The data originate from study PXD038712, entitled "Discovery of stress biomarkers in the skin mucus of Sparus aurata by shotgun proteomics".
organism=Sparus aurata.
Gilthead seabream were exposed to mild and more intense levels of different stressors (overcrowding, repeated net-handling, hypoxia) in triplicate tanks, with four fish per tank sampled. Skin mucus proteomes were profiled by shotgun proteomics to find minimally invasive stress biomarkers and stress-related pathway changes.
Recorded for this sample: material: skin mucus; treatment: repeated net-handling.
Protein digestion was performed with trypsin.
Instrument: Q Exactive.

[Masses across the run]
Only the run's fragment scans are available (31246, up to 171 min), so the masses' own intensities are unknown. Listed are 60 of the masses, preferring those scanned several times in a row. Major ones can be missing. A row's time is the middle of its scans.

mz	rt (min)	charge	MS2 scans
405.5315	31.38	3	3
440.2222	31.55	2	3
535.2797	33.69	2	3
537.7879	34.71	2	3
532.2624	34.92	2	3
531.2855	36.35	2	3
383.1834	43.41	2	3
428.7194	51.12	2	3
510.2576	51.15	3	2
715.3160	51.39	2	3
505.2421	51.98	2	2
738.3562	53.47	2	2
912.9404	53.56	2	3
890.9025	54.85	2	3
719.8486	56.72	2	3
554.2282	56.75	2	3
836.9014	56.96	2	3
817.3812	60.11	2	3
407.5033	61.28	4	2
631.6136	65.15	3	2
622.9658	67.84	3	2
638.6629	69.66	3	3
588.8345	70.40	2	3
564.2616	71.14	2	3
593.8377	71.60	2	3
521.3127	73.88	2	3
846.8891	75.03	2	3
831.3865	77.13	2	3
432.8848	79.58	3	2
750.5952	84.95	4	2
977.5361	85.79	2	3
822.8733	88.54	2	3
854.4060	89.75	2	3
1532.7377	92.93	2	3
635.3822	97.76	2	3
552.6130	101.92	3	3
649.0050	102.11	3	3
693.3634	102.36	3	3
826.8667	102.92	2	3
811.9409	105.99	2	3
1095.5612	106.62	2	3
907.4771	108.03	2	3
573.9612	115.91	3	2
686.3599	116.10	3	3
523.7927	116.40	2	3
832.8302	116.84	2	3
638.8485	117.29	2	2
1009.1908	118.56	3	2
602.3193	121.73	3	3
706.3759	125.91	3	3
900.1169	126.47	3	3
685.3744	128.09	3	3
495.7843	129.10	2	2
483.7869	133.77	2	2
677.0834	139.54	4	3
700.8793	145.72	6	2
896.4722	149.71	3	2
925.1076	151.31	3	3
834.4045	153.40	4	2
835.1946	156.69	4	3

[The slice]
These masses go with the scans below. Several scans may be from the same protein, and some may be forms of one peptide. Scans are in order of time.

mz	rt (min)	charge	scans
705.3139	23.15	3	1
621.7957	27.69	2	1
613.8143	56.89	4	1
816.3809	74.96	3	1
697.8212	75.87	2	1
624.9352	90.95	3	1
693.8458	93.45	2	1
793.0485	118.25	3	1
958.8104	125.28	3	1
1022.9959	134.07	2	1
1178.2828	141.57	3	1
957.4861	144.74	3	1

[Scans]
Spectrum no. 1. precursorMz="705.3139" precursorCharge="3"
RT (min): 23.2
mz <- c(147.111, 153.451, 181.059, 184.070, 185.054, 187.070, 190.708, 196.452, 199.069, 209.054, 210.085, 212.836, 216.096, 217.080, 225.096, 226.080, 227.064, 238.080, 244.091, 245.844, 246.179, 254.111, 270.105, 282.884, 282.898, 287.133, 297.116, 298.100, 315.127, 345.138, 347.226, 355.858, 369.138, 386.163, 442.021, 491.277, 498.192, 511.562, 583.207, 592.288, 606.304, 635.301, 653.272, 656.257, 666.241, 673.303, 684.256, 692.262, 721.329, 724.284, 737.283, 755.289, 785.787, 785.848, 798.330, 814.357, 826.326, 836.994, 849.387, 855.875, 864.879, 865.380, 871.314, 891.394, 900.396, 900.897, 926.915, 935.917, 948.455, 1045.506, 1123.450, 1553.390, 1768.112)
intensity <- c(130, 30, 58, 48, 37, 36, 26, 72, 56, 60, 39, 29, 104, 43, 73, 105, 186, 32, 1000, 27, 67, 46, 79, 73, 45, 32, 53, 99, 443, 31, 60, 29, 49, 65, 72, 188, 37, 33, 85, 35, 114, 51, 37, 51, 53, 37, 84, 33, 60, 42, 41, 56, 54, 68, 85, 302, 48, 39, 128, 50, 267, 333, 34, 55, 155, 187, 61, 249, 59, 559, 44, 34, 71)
Peptide candidates: {"DQAATGGEDSHPVQDDGSTVK": 0.99}
Marked peaks:
| m/z | ion |
|---|---|
| 147.111 | y1 |
| 187.070 | GE internal |
| 216.096 | a2 |
| 225.096 | SH internal |
| 226.080 | b2-18 |
| 227.064 | b2-17 |
| 244.091 | b2 |
| 246.179 | y2 |
| 287.133 | a3 |
| 297.116 | b3-18 |
| 298.100 | b3-17 |
| 315.127 | b3 |
| 345.138 | TGGE internal |
| 347.226 | y3 |
| 369.138 | b4-17 |
| 386.163 | b4 |
| 491.277 | y5 |
| 606.304 | y6 |
| 635.301 | y12(2+) |
| 721.329 | y7 |
| 785.848 | y15(2+) |
| 814.357 | y16(2+) |
| 849.387 | y8 |
| 855.875 | y17-18(2+) |
| 864.879 | y17(2+) |
| 865.380 | y17(2+) 13C |
| 891.394 | y18-18(2+) |
| 900.396 | y18(2+) |
| 900.897 | y18(2+) 13C |
| 926.915 | y19-18(2+) |
| 935.917 | y19(2+) |
| 948.455 | y9 |
| 1045.506 | y10 |

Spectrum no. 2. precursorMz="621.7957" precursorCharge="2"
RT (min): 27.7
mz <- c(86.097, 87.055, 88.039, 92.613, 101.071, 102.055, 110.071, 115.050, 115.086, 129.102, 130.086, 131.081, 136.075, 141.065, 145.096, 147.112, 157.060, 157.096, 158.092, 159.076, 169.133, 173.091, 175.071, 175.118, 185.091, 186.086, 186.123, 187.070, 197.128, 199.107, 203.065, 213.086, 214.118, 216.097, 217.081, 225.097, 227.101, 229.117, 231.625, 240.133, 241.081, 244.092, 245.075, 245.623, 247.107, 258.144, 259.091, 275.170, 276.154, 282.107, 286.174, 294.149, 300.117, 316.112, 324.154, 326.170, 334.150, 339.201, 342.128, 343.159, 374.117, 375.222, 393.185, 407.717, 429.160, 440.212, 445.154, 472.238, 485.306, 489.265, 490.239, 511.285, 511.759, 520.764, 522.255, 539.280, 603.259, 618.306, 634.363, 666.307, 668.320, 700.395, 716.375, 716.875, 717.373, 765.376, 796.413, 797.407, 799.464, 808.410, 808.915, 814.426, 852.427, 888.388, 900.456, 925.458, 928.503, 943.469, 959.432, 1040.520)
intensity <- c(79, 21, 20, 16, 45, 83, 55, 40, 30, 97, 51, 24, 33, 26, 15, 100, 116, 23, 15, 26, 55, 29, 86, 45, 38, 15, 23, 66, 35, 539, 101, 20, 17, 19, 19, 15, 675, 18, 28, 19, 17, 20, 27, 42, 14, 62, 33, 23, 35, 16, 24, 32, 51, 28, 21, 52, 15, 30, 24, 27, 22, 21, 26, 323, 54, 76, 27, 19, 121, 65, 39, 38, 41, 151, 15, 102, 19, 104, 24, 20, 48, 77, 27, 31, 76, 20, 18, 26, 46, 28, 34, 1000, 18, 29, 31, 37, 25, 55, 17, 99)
Peptide candidates: {"SDPEPVENVEK": 0.99}
Marked peaks:
| m/z | ion |
|---|---|
| 87.055 | imm. N |
| 88.039 | imm. D |
| 102.055 | imm. E |
| 129.102 | y1-18 |
| 130.086 | y1-17 |
| 147.112 | y1 |
| 169.133 | PV-28 internal |
| 175.071 | a2 |
| 185.091 | DP-28 internal |
| 186.123 | NV-28 internal |
| 197.128 | PV internal |
| 199.107 | PE-28 internal |
| 203.065 | b2 |
| 213.086 | DP internal |
| 214.118 | NV internal |
| 216.097 | EN-28 internal |
| 227.101 | PE internal |
| 229.117 | VE internal |
| 244.092 | EN internal |
| 258.144 | y2-18 |
| 276.154 | y2 |
| 282.107 | b3-18 |
| 300.117 | b3 |
| 324.154 | PEP internal |
| 326.170 | EPV internal |
| 342.128 | DPE internal |
| 343.159 | VEN internal |
| 375.222 | y3 |
| 407.717 | y7(2+) |
| 429.160 | b4 |
| 440.212 | PVEN internal |
| 472.238 | y8(2+) |
| 489.265 | y4 |
| 511.759 | y9-18(2+) |
| 520.764 | y9(2+) |
| 539.280 | PVENV internal |
| 618.306 | y5 |
| 666.307 | PEPVEN internal |
| 668.320 | PVENVE internal |
| 717.373 | y6 |
| 796.413 | y7-18 |
| 797.407 | y7-17 |
| 814.426 | y7 |
| 925.458 | y8-18 |
| 943.469 | y8 |
| 1040.520 | y9 |

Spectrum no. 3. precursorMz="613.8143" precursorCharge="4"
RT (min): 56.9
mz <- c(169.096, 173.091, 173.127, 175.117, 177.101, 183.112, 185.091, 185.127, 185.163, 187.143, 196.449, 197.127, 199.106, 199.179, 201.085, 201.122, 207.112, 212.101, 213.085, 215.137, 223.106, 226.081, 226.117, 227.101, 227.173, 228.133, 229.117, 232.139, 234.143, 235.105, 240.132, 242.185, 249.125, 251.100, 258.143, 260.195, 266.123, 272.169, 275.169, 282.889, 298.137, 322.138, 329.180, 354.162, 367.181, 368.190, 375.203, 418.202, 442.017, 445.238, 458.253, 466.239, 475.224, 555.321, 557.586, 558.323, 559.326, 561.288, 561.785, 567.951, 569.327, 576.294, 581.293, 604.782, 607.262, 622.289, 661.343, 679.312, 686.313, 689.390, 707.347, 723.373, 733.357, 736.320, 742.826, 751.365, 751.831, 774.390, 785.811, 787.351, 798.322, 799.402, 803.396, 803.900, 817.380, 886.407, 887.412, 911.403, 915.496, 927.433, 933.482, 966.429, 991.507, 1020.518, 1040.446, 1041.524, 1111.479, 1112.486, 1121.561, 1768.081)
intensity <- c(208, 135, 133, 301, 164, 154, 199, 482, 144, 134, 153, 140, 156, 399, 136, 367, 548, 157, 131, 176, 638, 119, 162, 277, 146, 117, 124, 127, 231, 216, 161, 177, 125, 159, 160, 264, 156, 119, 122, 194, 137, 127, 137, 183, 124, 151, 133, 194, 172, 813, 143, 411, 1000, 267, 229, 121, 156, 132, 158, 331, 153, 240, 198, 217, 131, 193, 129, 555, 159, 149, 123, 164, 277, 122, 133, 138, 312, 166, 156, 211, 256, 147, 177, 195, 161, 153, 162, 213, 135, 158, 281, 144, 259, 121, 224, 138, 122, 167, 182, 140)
Peptide candidates: {"GAHLSPTSPGPETVTSPSHGPVSPR": 0.90}
Marked peaks:
| m/z | ion |
|---|---|
| 175.117 | y1 |
| 266.123 | b3 |
| 272.169 | y2 |
| 367.181 | b8-18(2+) |
| 375.203 | y7(2+) |
| 466.239 | b5 |
| 555.321 | y5 |
| 561.288 | y11(2+) |
| 561.785 | y11(2+) 13C |
| 567.951 | y17(3+) |
| 661.343 | y13(2+) |
| 723.373 | a8 |
| 733.357 | b8-18 |
| 751.365 | b8 |
| 774.390 | y15(2+) |
| 933.482 | y9 |
| 1020.518 | y10 |
| 1121.561 | y11 |

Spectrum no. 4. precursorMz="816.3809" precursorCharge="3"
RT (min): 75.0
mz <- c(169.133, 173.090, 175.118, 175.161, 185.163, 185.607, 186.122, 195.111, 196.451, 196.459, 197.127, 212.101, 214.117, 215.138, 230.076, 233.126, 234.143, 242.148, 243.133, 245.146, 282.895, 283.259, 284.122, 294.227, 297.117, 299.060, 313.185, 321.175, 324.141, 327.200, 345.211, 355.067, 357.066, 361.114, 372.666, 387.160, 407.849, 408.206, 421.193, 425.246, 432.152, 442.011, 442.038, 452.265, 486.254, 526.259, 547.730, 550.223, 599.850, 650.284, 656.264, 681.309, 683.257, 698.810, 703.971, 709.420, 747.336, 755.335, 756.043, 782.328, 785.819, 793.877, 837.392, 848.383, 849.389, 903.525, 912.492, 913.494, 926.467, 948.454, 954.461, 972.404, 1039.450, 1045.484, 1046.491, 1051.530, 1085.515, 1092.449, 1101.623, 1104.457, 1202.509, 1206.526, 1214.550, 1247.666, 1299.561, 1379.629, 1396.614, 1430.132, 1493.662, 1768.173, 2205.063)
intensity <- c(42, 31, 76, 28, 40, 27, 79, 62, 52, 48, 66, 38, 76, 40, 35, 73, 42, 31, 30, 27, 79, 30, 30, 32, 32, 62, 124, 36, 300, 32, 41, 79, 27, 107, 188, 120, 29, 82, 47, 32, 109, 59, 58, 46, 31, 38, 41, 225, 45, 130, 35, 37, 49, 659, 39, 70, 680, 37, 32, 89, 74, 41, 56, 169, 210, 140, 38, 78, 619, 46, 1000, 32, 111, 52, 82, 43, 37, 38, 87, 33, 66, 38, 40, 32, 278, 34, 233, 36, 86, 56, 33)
Peptide candidates: {"RDDYPPPLPPPYSDNESVSSSK": 0.99}
Marked peaks:
| m/z | ion |
|---|---|
| 195.111 | PP internal |
| 230.076 | DN internal |
| 234.143 | y2 |
| 321.175 | y3 |
| 324.141 | b5(2+) |
| 372.666 | b6(2+) |
| 387.160 | b3 |
| 408.206 | y4 |
| 421.193 | b7(2+) |
| 526.259 | b9(2+) |
| 550.223 | b4 |
| 650.284 | y12(2+) |
| 698.810 | y13(2+) |
| 747.336 | y14(2+) |
| 837.392 | y8 |
| 926.467 | a8 |
| 954.461 | b8 |
| 1039.450 | y10 |
| 1202.509 | y11 |
| 1299.561 | y12 |
| 1396.614 | y13 |
| 1493.662 | y14 |

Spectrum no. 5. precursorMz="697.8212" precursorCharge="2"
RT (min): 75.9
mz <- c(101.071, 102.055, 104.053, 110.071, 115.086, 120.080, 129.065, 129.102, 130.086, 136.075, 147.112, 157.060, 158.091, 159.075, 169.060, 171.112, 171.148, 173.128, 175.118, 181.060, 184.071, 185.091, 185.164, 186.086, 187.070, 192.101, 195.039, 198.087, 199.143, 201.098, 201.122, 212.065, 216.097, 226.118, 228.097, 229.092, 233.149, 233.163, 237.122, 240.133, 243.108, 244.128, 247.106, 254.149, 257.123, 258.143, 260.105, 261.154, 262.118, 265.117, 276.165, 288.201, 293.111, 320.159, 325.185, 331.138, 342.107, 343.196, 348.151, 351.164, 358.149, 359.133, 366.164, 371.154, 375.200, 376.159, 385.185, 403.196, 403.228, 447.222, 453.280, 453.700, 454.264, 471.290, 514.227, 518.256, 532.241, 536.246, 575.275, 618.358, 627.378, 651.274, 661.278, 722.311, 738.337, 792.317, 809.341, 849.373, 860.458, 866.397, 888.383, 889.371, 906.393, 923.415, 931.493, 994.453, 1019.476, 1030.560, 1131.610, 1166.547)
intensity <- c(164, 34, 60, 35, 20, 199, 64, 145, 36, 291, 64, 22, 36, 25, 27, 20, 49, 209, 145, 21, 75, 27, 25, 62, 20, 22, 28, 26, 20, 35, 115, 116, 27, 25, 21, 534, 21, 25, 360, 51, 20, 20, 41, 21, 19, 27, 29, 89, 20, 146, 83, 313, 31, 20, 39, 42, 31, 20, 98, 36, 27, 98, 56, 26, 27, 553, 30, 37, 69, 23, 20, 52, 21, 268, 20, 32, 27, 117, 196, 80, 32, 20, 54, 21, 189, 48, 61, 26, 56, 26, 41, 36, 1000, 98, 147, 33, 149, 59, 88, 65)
Peptide candidates: {"NNFLPSADMETR": 0.99}
Marked peaks:
| m/z | ion |
|---|---|
| 102.055 | imm. E |
| 104.053 | imm. M |
| 120.080 | imm. F |
| 158.091 | y1-17 |
| 159.075 | SA internal |
| 175.118 | y1 |
| 185.091 | PS internal |
| 187.070 | AD internal |
| 201.098 | a2 |
| 212.065 | b2-17 |
| 229.092 | b2 |
| 262.118 | NF internal |
| 276.165 | y2 |
| 358.149 | b3-18 |
| 359.133 | b3-17 |
| 371.154 | PSAD internal |
| 375.200 | NFL internal |
| 376.159 | b3 |
| 453.700 | y8(2+) |
| 536.246 | y4 |
| 651.274 | y5 |
| 722.311 | y6 |
| 792.317 | y7-17 |
| 809.341 | y7 |
| 888.383 | y8-18 |
| 889.371 | y8-17 |
| 906.393 | y8 |
| 1019.476 | y9 |
| 1166.547 | y10 |
Probably co-isolated: TYTVANQFPLNK [z=2] - y1 147.112, y2 261.154, b2 265.117, b3 366.164, y4 471.290, y5 618.358, y7 860.458, y8 931.493, y9 1030.560, y10 1131.610

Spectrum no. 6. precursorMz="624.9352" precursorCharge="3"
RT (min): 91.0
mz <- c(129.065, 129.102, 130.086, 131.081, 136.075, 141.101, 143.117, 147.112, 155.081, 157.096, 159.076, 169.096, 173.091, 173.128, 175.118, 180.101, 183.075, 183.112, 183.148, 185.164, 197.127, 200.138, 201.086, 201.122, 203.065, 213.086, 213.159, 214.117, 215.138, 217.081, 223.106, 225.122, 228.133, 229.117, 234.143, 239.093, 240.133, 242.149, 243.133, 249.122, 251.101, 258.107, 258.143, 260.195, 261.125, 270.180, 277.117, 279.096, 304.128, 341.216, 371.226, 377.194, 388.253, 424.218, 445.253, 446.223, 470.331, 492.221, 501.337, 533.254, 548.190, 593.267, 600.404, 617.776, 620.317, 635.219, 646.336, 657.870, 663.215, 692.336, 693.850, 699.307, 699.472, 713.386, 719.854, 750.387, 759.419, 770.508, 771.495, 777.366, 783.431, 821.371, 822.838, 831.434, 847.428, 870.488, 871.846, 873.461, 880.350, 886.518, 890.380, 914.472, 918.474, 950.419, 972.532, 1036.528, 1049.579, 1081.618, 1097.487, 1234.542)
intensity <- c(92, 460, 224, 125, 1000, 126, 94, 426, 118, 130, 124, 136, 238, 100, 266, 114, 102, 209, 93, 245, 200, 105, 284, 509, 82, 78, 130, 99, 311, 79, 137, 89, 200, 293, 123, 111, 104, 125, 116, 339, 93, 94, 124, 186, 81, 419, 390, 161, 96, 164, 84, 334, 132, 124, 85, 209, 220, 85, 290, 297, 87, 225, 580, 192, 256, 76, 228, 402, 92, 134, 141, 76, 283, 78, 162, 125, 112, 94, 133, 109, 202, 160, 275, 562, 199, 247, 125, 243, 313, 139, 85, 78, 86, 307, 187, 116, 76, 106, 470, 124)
Peptide candidates: {"IDSC[Carbamidomethyl]YHFEEVTDAMR": 0.99}
Marked peaks:
| m/z | ion |
|---|---|
| 136.075 | imm. Y |
| 175.118 | y1 |
| 201.122 | a2 |
| 229.117 | b2 |
| 377.194 | y3 |
| 492.221 | y4 |
| 548.190 | SC[Carbamidomethyl]YH internal |
| 593.267 | y5 |
| 617.776 | y10(2+) |
| 692.336 | y6 |
| 699.307 | y11(2+) |
| 821.371 | y7 |
| 822.838 | y13(2+) |
| 880.350 | y14(2+) |
| 950.419 | y8 |
| 1097.487 | y9 |
| 1234.542 | y10 |

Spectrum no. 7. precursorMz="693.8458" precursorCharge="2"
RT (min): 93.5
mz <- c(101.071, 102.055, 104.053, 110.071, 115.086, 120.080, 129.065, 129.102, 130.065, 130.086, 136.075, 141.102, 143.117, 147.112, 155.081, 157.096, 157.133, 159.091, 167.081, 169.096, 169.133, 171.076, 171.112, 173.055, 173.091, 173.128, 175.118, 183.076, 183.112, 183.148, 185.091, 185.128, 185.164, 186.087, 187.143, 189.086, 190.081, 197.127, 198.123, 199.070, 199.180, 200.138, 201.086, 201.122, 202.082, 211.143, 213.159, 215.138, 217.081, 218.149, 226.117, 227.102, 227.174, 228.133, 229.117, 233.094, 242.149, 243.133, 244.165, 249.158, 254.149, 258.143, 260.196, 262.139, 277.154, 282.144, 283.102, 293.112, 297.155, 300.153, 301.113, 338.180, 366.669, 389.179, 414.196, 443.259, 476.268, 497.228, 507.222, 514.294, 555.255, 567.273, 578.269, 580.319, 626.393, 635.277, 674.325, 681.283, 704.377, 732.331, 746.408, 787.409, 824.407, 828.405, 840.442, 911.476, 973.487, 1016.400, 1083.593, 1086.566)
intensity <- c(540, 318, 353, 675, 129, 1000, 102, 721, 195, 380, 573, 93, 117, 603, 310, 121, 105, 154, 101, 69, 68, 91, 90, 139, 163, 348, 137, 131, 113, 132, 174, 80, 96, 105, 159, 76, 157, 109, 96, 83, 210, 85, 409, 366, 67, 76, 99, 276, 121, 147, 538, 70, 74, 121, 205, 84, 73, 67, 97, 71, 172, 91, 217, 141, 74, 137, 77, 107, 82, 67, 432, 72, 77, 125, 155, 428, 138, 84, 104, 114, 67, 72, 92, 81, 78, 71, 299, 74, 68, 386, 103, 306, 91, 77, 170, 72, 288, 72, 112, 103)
Peptide candidates: {"DGQLWLC[Carbamidomethyl]APQAK": 0.99}
Marked peaks:
| m/z | ion |
|---|---|
| 101.071 | imm. Q |
| 129.102 | y1-18 |
| 130.086 | y1-17 |
| 147.112 | y1 |
| 159.091 | imm. W |
| 173.055 | b2 |
| 200.138 | y2-18 |
| 201.122 | y2-17 |
| 218.149 | y2 |
| 283.102 | b3-18 |
| 297.155 | APQ internal |
| 301.113 | b3 |
| 414.196 | b4 |
| 443.259 | y4 |
| 514.294 | y5 |
| 674.325 | y6 |
| 787.409 | y7 |
| 973.487 | y8 |
| 1086.566 | y9 |

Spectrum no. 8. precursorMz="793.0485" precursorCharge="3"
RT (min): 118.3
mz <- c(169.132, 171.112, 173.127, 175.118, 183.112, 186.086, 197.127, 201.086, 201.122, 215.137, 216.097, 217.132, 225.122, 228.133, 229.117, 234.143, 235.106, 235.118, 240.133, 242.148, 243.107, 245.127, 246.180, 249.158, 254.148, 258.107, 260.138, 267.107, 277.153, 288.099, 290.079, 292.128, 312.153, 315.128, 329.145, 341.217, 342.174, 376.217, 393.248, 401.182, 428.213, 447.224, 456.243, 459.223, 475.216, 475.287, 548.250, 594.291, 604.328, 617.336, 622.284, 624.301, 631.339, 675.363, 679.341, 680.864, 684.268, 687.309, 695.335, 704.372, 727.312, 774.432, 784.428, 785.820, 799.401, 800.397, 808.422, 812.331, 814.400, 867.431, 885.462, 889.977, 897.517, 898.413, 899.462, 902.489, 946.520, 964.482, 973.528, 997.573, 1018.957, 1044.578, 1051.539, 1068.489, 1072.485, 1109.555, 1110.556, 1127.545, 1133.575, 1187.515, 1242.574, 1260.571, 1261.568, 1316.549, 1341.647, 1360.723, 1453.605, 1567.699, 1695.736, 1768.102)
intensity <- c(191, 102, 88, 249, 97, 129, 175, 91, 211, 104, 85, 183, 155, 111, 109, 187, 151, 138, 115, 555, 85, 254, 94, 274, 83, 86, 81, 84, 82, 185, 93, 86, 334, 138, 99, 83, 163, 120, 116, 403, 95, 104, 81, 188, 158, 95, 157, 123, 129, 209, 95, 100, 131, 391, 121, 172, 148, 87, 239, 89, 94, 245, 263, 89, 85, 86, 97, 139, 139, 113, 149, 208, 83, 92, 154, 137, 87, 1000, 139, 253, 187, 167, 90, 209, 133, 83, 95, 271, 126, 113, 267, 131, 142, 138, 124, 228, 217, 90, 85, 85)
Peptide candidates: {"LQVNQVEIHEDFIQSC[Carbamidomethyl]FDR": 0.99}
Marked peaks:
| m/z | ion |
|---|---|
| 175.118 | y1 |
| 225.122 | b2-17 |
| 242.148 | b2 |
| 341.217 | b3 |
| 684.268 | y5 |
| 727.312 | y11(2+) |
| 812.331 | y6 |
| 1018.957 | y16(2+) |
| 1068.489 | y17(2+) |
| 1072.485 | y8 |
| 1187.515 | y9 |
| 1316.549 | y10 |
| 1453.605 | y11 |
| 1695.736 | y13 |
Probably co-isolated: LGGEVAC[Carbamidomethyl]LVAGTNC[Carbamidomethyl]AQVAEQISK [z=3] - b2 171.112, b3 228.133, y2 234.143, b5 456.243, y4 475.287, y5 604.328, y6 675.363, b7 687.309, y7 774.432, b8 800.397, b9 899.462, y8 902.489, y9 973.528

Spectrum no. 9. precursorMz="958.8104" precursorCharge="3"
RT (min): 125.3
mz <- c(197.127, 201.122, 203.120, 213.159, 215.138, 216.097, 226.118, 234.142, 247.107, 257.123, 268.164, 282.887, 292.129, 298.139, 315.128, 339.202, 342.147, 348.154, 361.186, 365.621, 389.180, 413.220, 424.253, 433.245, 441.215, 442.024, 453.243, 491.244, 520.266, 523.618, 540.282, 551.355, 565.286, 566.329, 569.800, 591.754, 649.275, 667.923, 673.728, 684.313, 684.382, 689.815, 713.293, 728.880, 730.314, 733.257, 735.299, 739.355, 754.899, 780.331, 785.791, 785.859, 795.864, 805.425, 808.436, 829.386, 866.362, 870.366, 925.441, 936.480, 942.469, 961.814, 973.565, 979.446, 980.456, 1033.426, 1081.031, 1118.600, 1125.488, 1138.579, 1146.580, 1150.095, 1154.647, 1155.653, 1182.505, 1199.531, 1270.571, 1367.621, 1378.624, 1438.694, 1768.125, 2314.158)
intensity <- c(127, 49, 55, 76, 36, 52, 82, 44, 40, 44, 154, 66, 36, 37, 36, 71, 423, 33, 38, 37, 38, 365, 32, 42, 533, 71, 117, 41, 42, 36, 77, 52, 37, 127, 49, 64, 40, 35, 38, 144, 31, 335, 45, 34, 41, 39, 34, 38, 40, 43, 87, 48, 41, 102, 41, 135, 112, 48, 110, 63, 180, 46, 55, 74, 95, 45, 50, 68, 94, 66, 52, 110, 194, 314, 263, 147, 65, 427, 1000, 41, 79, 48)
Peptide candidates: {"VIMNENQIPVAANLPAGYLSC[Carbamidomethyl]QEGASK": 0.90}
Marked peaks:
| m/z | ion |
|---|---|
| 213.159 | b2 |
| 216.097 | GAS internal |
| 226.118 | PAG internal |
| 234.142 | y2 |
| 257.123 | AAN internal |
| 268.164 | PVA internal |
| 292.129 | AGY internal |
| 315.128 | QEG internal |
| 339.202 | QIP internal |
| 389.180 | PAGY internal |
| 441.215 | b4-17 |
| 453.243 | NQIP internal |
| 491.244 | y5 |
| 566.329 | PVAANL internal |
| 591.754 | y11-17(2+) |
| 684.313 | y13(2+) |
| 829.386 | b7 |
| 866.362 | y8 |
| 925.441 | b8-17 |
| 942.469 | b8 |
| 979.446 | y9 |
| 1125.488 | y10-17 |
| 1138.579 | b10 |
| 1182.505 | y11-17 |
| 1199.531 | y11 |
| 1270.571 | y12 |
| 1367.621 | y13 |

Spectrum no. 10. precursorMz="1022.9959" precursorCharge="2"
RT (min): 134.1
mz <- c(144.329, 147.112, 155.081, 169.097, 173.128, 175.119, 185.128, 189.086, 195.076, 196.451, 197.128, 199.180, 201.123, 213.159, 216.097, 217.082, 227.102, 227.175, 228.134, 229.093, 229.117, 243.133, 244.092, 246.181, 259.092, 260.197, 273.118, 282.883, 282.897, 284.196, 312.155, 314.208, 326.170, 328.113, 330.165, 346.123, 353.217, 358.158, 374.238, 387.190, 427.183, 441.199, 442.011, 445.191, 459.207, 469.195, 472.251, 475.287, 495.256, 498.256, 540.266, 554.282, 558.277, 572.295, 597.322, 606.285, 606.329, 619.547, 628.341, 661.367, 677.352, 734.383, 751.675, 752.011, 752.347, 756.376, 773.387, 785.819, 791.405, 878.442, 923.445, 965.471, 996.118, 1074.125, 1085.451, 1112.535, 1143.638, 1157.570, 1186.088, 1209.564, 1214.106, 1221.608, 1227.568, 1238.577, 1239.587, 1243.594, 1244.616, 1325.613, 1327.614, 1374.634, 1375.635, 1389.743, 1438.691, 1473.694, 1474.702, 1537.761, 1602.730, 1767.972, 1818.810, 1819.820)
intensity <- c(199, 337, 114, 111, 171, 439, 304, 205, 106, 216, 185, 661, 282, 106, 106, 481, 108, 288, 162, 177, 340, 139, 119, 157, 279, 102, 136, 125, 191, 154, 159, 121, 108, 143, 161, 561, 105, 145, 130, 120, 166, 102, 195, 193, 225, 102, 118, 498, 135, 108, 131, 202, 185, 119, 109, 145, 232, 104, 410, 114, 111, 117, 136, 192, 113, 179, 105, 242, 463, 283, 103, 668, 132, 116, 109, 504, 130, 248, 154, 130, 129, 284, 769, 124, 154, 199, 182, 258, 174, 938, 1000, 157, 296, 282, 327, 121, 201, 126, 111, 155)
Peptide candidates: {"LLSEEVFDFSSGQMTQVK": 0.99}
Marked peaks:
| m/z | ion |
|---|---|
| 147.112 | y1 |
| 199.180 | a2 |
| 227.175 | b2 |
| 246.181 | y2 |
| 273.118 | SGQ internal |
| 312.155 | LSE-18 internal |
| 314.208 | b3 |
| 328.113 | SEE-18 internal |
| 330.165 | LSE internal |
| 346.123 | SEE internal |
| 358.158 | EEV internal |
| 374.238 | y3 |
| 445.191 | SEEV internal |
| 459.207 | LSEE internal |
| 475.287 | y4 |
| 554.282 | b5-18 |
| 572.295 | b5 |
| 606.329 | y5 |
| 734.383 | y6 |
| 773.387 | y7-18 |
| 791.405 | y7 |
| 878.442 | y8 |
| 965.471 | y9 |
| 1112.535 | y10 |
| 1209.564 | y11-18 |
| 1227.568 | y11 |
| 1374.634 | y12 |
| 1375.635 | y12 13C |
| 1473.694 | y13 |
| 1474.702 | y13 13C |
| 1602.730 | y14 |
| 1818.810 | y16 |
| 1819.820 | y16 13C |

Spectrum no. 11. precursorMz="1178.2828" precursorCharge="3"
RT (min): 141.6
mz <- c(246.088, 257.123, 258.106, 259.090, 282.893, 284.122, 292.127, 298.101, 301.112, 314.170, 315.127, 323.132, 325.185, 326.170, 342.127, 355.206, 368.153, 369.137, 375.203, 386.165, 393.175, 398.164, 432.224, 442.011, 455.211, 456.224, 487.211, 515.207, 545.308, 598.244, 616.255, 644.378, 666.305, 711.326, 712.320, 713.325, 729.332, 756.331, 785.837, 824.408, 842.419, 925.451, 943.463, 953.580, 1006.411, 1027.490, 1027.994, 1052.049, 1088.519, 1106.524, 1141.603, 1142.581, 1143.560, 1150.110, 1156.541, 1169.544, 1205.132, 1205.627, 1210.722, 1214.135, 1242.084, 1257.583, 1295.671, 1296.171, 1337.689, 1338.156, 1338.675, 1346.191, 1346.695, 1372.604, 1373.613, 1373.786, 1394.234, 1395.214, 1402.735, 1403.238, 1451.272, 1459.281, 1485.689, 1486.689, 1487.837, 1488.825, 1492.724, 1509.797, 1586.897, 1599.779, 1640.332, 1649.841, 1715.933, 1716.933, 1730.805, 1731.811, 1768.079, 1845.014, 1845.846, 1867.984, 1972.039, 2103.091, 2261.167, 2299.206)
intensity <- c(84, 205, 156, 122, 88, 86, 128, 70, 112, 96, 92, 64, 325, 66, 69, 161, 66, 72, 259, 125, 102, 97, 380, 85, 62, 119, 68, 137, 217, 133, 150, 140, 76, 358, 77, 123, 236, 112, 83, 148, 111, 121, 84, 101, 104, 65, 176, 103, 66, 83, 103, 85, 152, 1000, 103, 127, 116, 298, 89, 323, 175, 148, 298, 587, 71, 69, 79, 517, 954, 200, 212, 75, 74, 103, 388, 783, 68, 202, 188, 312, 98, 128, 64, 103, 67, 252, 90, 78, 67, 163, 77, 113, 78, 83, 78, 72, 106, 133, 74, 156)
Peptide candidates: {"AGQEETLLTYQPVMQQEVNYTRPVIVLGPMK": 0.99}
Marked peaks:
| m/z | ion |
|---|---|
| 257.123 | b3 |
| 258.106 | QE internal |
| 259.090 | EE internal |
| 292.127 | YQ internal |
| 315.127 | GQE internal |
| 325.185 | QPV internal |
| 368.153 | b4-18 |
| 369.137 | b4-17 |
| 375.203 | y3 |
| 386.165 | b4 |
| 393.175 | TYQ internal |
| 432.224 | y4 |
| 456.224 | QPVM internal |
| 487.211 | a5 |
| 515.207 | b5 |
| 545.308 | y5 |
| 598.244 | b6-18 |
| 616.255 | b6 |
| 644.378 | y6 |
| 711.326 | b7-18 |
| 713.325 | PVMQQE internal |
| 729.332 | b7 |
| 824.408 | b8-18 |
| 842.419 | b8 |
| 925.451 | b9-18 |
| 943.463 | b9 |
| 953.580 | y9 |
| 1052.049 | y18(2+) |
| 1088.519 | b10-18 |
| 1106.524 | b10 |
| 1141.603 | y20-17(2+) |
| 1150.110 | y20(2+) |
| 1205.132 | y21-18(2+) |
| 1205.627 | y21-17(2+) |
| 1210.722 | y11 |
| 1214.135 | y21(2+) |
| 1295.671 | y22(2+) |
| 1296.171 | y22(2+) 13C |
| 1337.689 | y23-17(2+) |
| 1346.191 | y23(2+) |
| 1346.695 | y23(2+) 13C |
| 1373.786 | y12 |
| 1394.234 | y24-17(2+) |
| 1402.735 | y24(2+) |
| 1403.238 | y24(2+) 13C |
| 1459.281 | y25(2+) |
| 1487.837 | y13 |
| 1509.797 | y26(2+) |
| 1586.897 | y14 |
| 1715.933 | y15 |
| 1972.039 | y17 |
| 2103.091 | y18 |
| 2299.206 | y20 |
Probably co-isolated: DGQPLNMILDDGGDLTNMVHAK [z=2] - b3 301.112, y3 355.206, b4 398.164, b7 756.331, y12 1257.583, y13 1372.604, y14 1485.689

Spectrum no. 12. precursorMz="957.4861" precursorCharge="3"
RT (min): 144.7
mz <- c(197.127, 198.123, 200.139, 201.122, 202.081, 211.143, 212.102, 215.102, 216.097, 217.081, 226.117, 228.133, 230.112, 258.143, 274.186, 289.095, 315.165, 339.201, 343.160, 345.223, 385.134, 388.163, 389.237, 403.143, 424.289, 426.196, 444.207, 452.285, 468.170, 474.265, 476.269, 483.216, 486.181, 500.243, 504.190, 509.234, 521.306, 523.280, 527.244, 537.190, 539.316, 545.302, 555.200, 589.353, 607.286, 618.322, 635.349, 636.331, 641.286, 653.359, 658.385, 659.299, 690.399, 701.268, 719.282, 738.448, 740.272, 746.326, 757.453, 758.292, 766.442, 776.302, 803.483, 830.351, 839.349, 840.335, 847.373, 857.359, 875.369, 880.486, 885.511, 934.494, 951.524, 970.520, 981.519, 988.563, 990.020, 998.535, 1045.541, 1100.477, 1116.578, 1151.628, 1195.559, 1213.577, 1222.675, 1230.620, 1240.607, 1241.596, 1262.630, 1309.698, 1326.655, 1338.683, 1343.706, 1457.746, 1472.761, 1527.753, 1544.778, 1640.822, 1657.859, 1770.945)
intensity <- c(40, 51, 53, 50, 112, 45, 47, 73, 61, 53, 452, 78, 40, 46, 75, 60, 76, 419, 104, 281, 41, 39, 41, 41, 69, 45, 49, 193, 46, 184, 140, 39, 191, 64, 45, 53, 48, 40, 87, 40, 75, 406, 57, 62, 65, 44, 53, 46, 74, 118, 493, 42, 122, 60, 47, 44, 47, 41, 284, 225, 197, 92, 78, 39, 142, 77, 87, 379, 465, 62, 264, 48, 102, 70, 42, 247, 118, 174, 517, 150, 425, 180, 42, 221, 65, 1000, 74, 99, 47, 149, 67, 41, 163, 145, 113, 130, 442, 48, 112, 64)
Peptide candidates: {"EGTDTSQGVPQLISNINAC[Carbamidomethyl]QVIAEAVR": 0.75}
Marked peaks:
| m/z | ion |
|---|---|
| 197.127 | VP internal |
| 198.123 | PQ-28 internal |
| 200.139 | NI-28 internal |
| 201.122 | IS internal |
| 202.081 | SN internal |
| 216.097 | SQ internal |
| 217.081 | TD internal |
| 226.117 | PQ internal |
| 228.133 | NI internal |
| 274.186 | y2 |
| 289.095 | C[Carbamidomethyl]Q internal |
| 315.165 | ISN internal |
| 339.201 | PQL internal |
| 345.223 | y3 |
| 385.134 | b4-18 |
| 388.163 | C[Carbamidomethyl]QV internal |
| 403.143 | b4 |
| 452.285 | PQLI internal |
| 474.265 | y4 |
| 486.181 | b5-18 |
| 504.190 | b5 |
| 523.280 | y9(2+) |
| 539.316 | PQLIS internal |
| 545.302 | y5 |
| 653.359 | PQLISN internal |
| 658.385 | y6 |
| 701.268 | b7-18 |
| 719.282 | b7 |
| 757.453 | y7 |
| 758.292 | b8-18 |
| 776.302 | b8 |
| 847.373 | a9 |
| 857.359 | b9-18 |
| 875.369 | b9 |
| 885.511 | y8 |
| 990.020 | y18-17(2+) |
| 998.535 | y18(2+) |
| 1045.541 | y9 |
| 1100.477 | b11 |
| 1116.578 | y10 |
| 1195.559 | b12-18 |
| 1230.620 | y11 |
| 1326.655 | b13 |
| 1343.706 | y12 |
| 1457.746 | y13 |
| 1544.778 | y14 |
| 1657.859 | y15 |
| 1770.945 | y16 |

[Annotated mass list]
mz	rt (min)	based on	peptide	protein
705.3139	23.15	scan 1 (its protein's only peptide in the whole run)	DQAATGGEDSHPVQDDGSTVK	Matrin-type domain-containing protein (A0A671TNU1) (rests on one peptide)
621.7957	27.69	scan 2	SDPEPVENVEK	VAT1
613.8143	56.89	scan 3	GAHLSPTSPGPETVTSPSHGPVSPR	Disks large homolog 1 (A0A671YPS3)
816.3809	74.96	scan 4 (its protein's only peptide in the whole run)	RDDYPPPLPPPYSDNESVSSSK	lsr (rests on one peptide)
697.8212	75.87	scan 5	NNFLPSADMETR	USP9X
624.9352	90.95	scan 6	IDSC[Carbamidomethyl]YHFEEVTDAMR	VAT1
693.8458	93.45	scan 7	DGQLWLC[Carbamidomethyl]APQAK	USP9X
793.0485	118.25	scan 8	LQVNQVEIHEDFIQSC[Carbamidomethyl]FDR	USP9X
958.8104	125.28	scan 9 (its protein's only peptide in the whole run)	VIMNENQIPVAANLPAGYLSC[Carbamidomethyl]QEGASK	DOCK9 (rests on one peptide)
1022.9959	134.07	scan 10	LLSEEVFDFSSGQMTQVK	XPO1
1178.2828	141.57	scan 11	AGQEETLLTYQPVMQQEVNYTRPVIVLGPMK	Disks large homolog 1 (A0A671YPS3)
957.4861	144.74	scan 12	EGTDTSQGVPQLISNINAC[Carbamidomethyl]QVIAEAVR (uncertain)	-

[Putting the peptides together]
- Scans 2 and 6: 2 peptides of Vesicle amine transport 1 (VAT1, A0A671XSC5). These scans cover residues 372-386 and 413-423 of its 444 residues.
- Scans 3 and 11: 2 peptides of Disks large homolog 1 (LOC115590749, A0A671YPS3). These scans cover residues 337-361 and 897-927 of its 1107 residues.
- Scans 5, 7 and 8: 3 peptides of ubiquitinyl hydrolase 1 (USP9X, A0A671XZ45). These scans cover residues 671-682, 808-826 and 1137-1148 of its 2603 residues.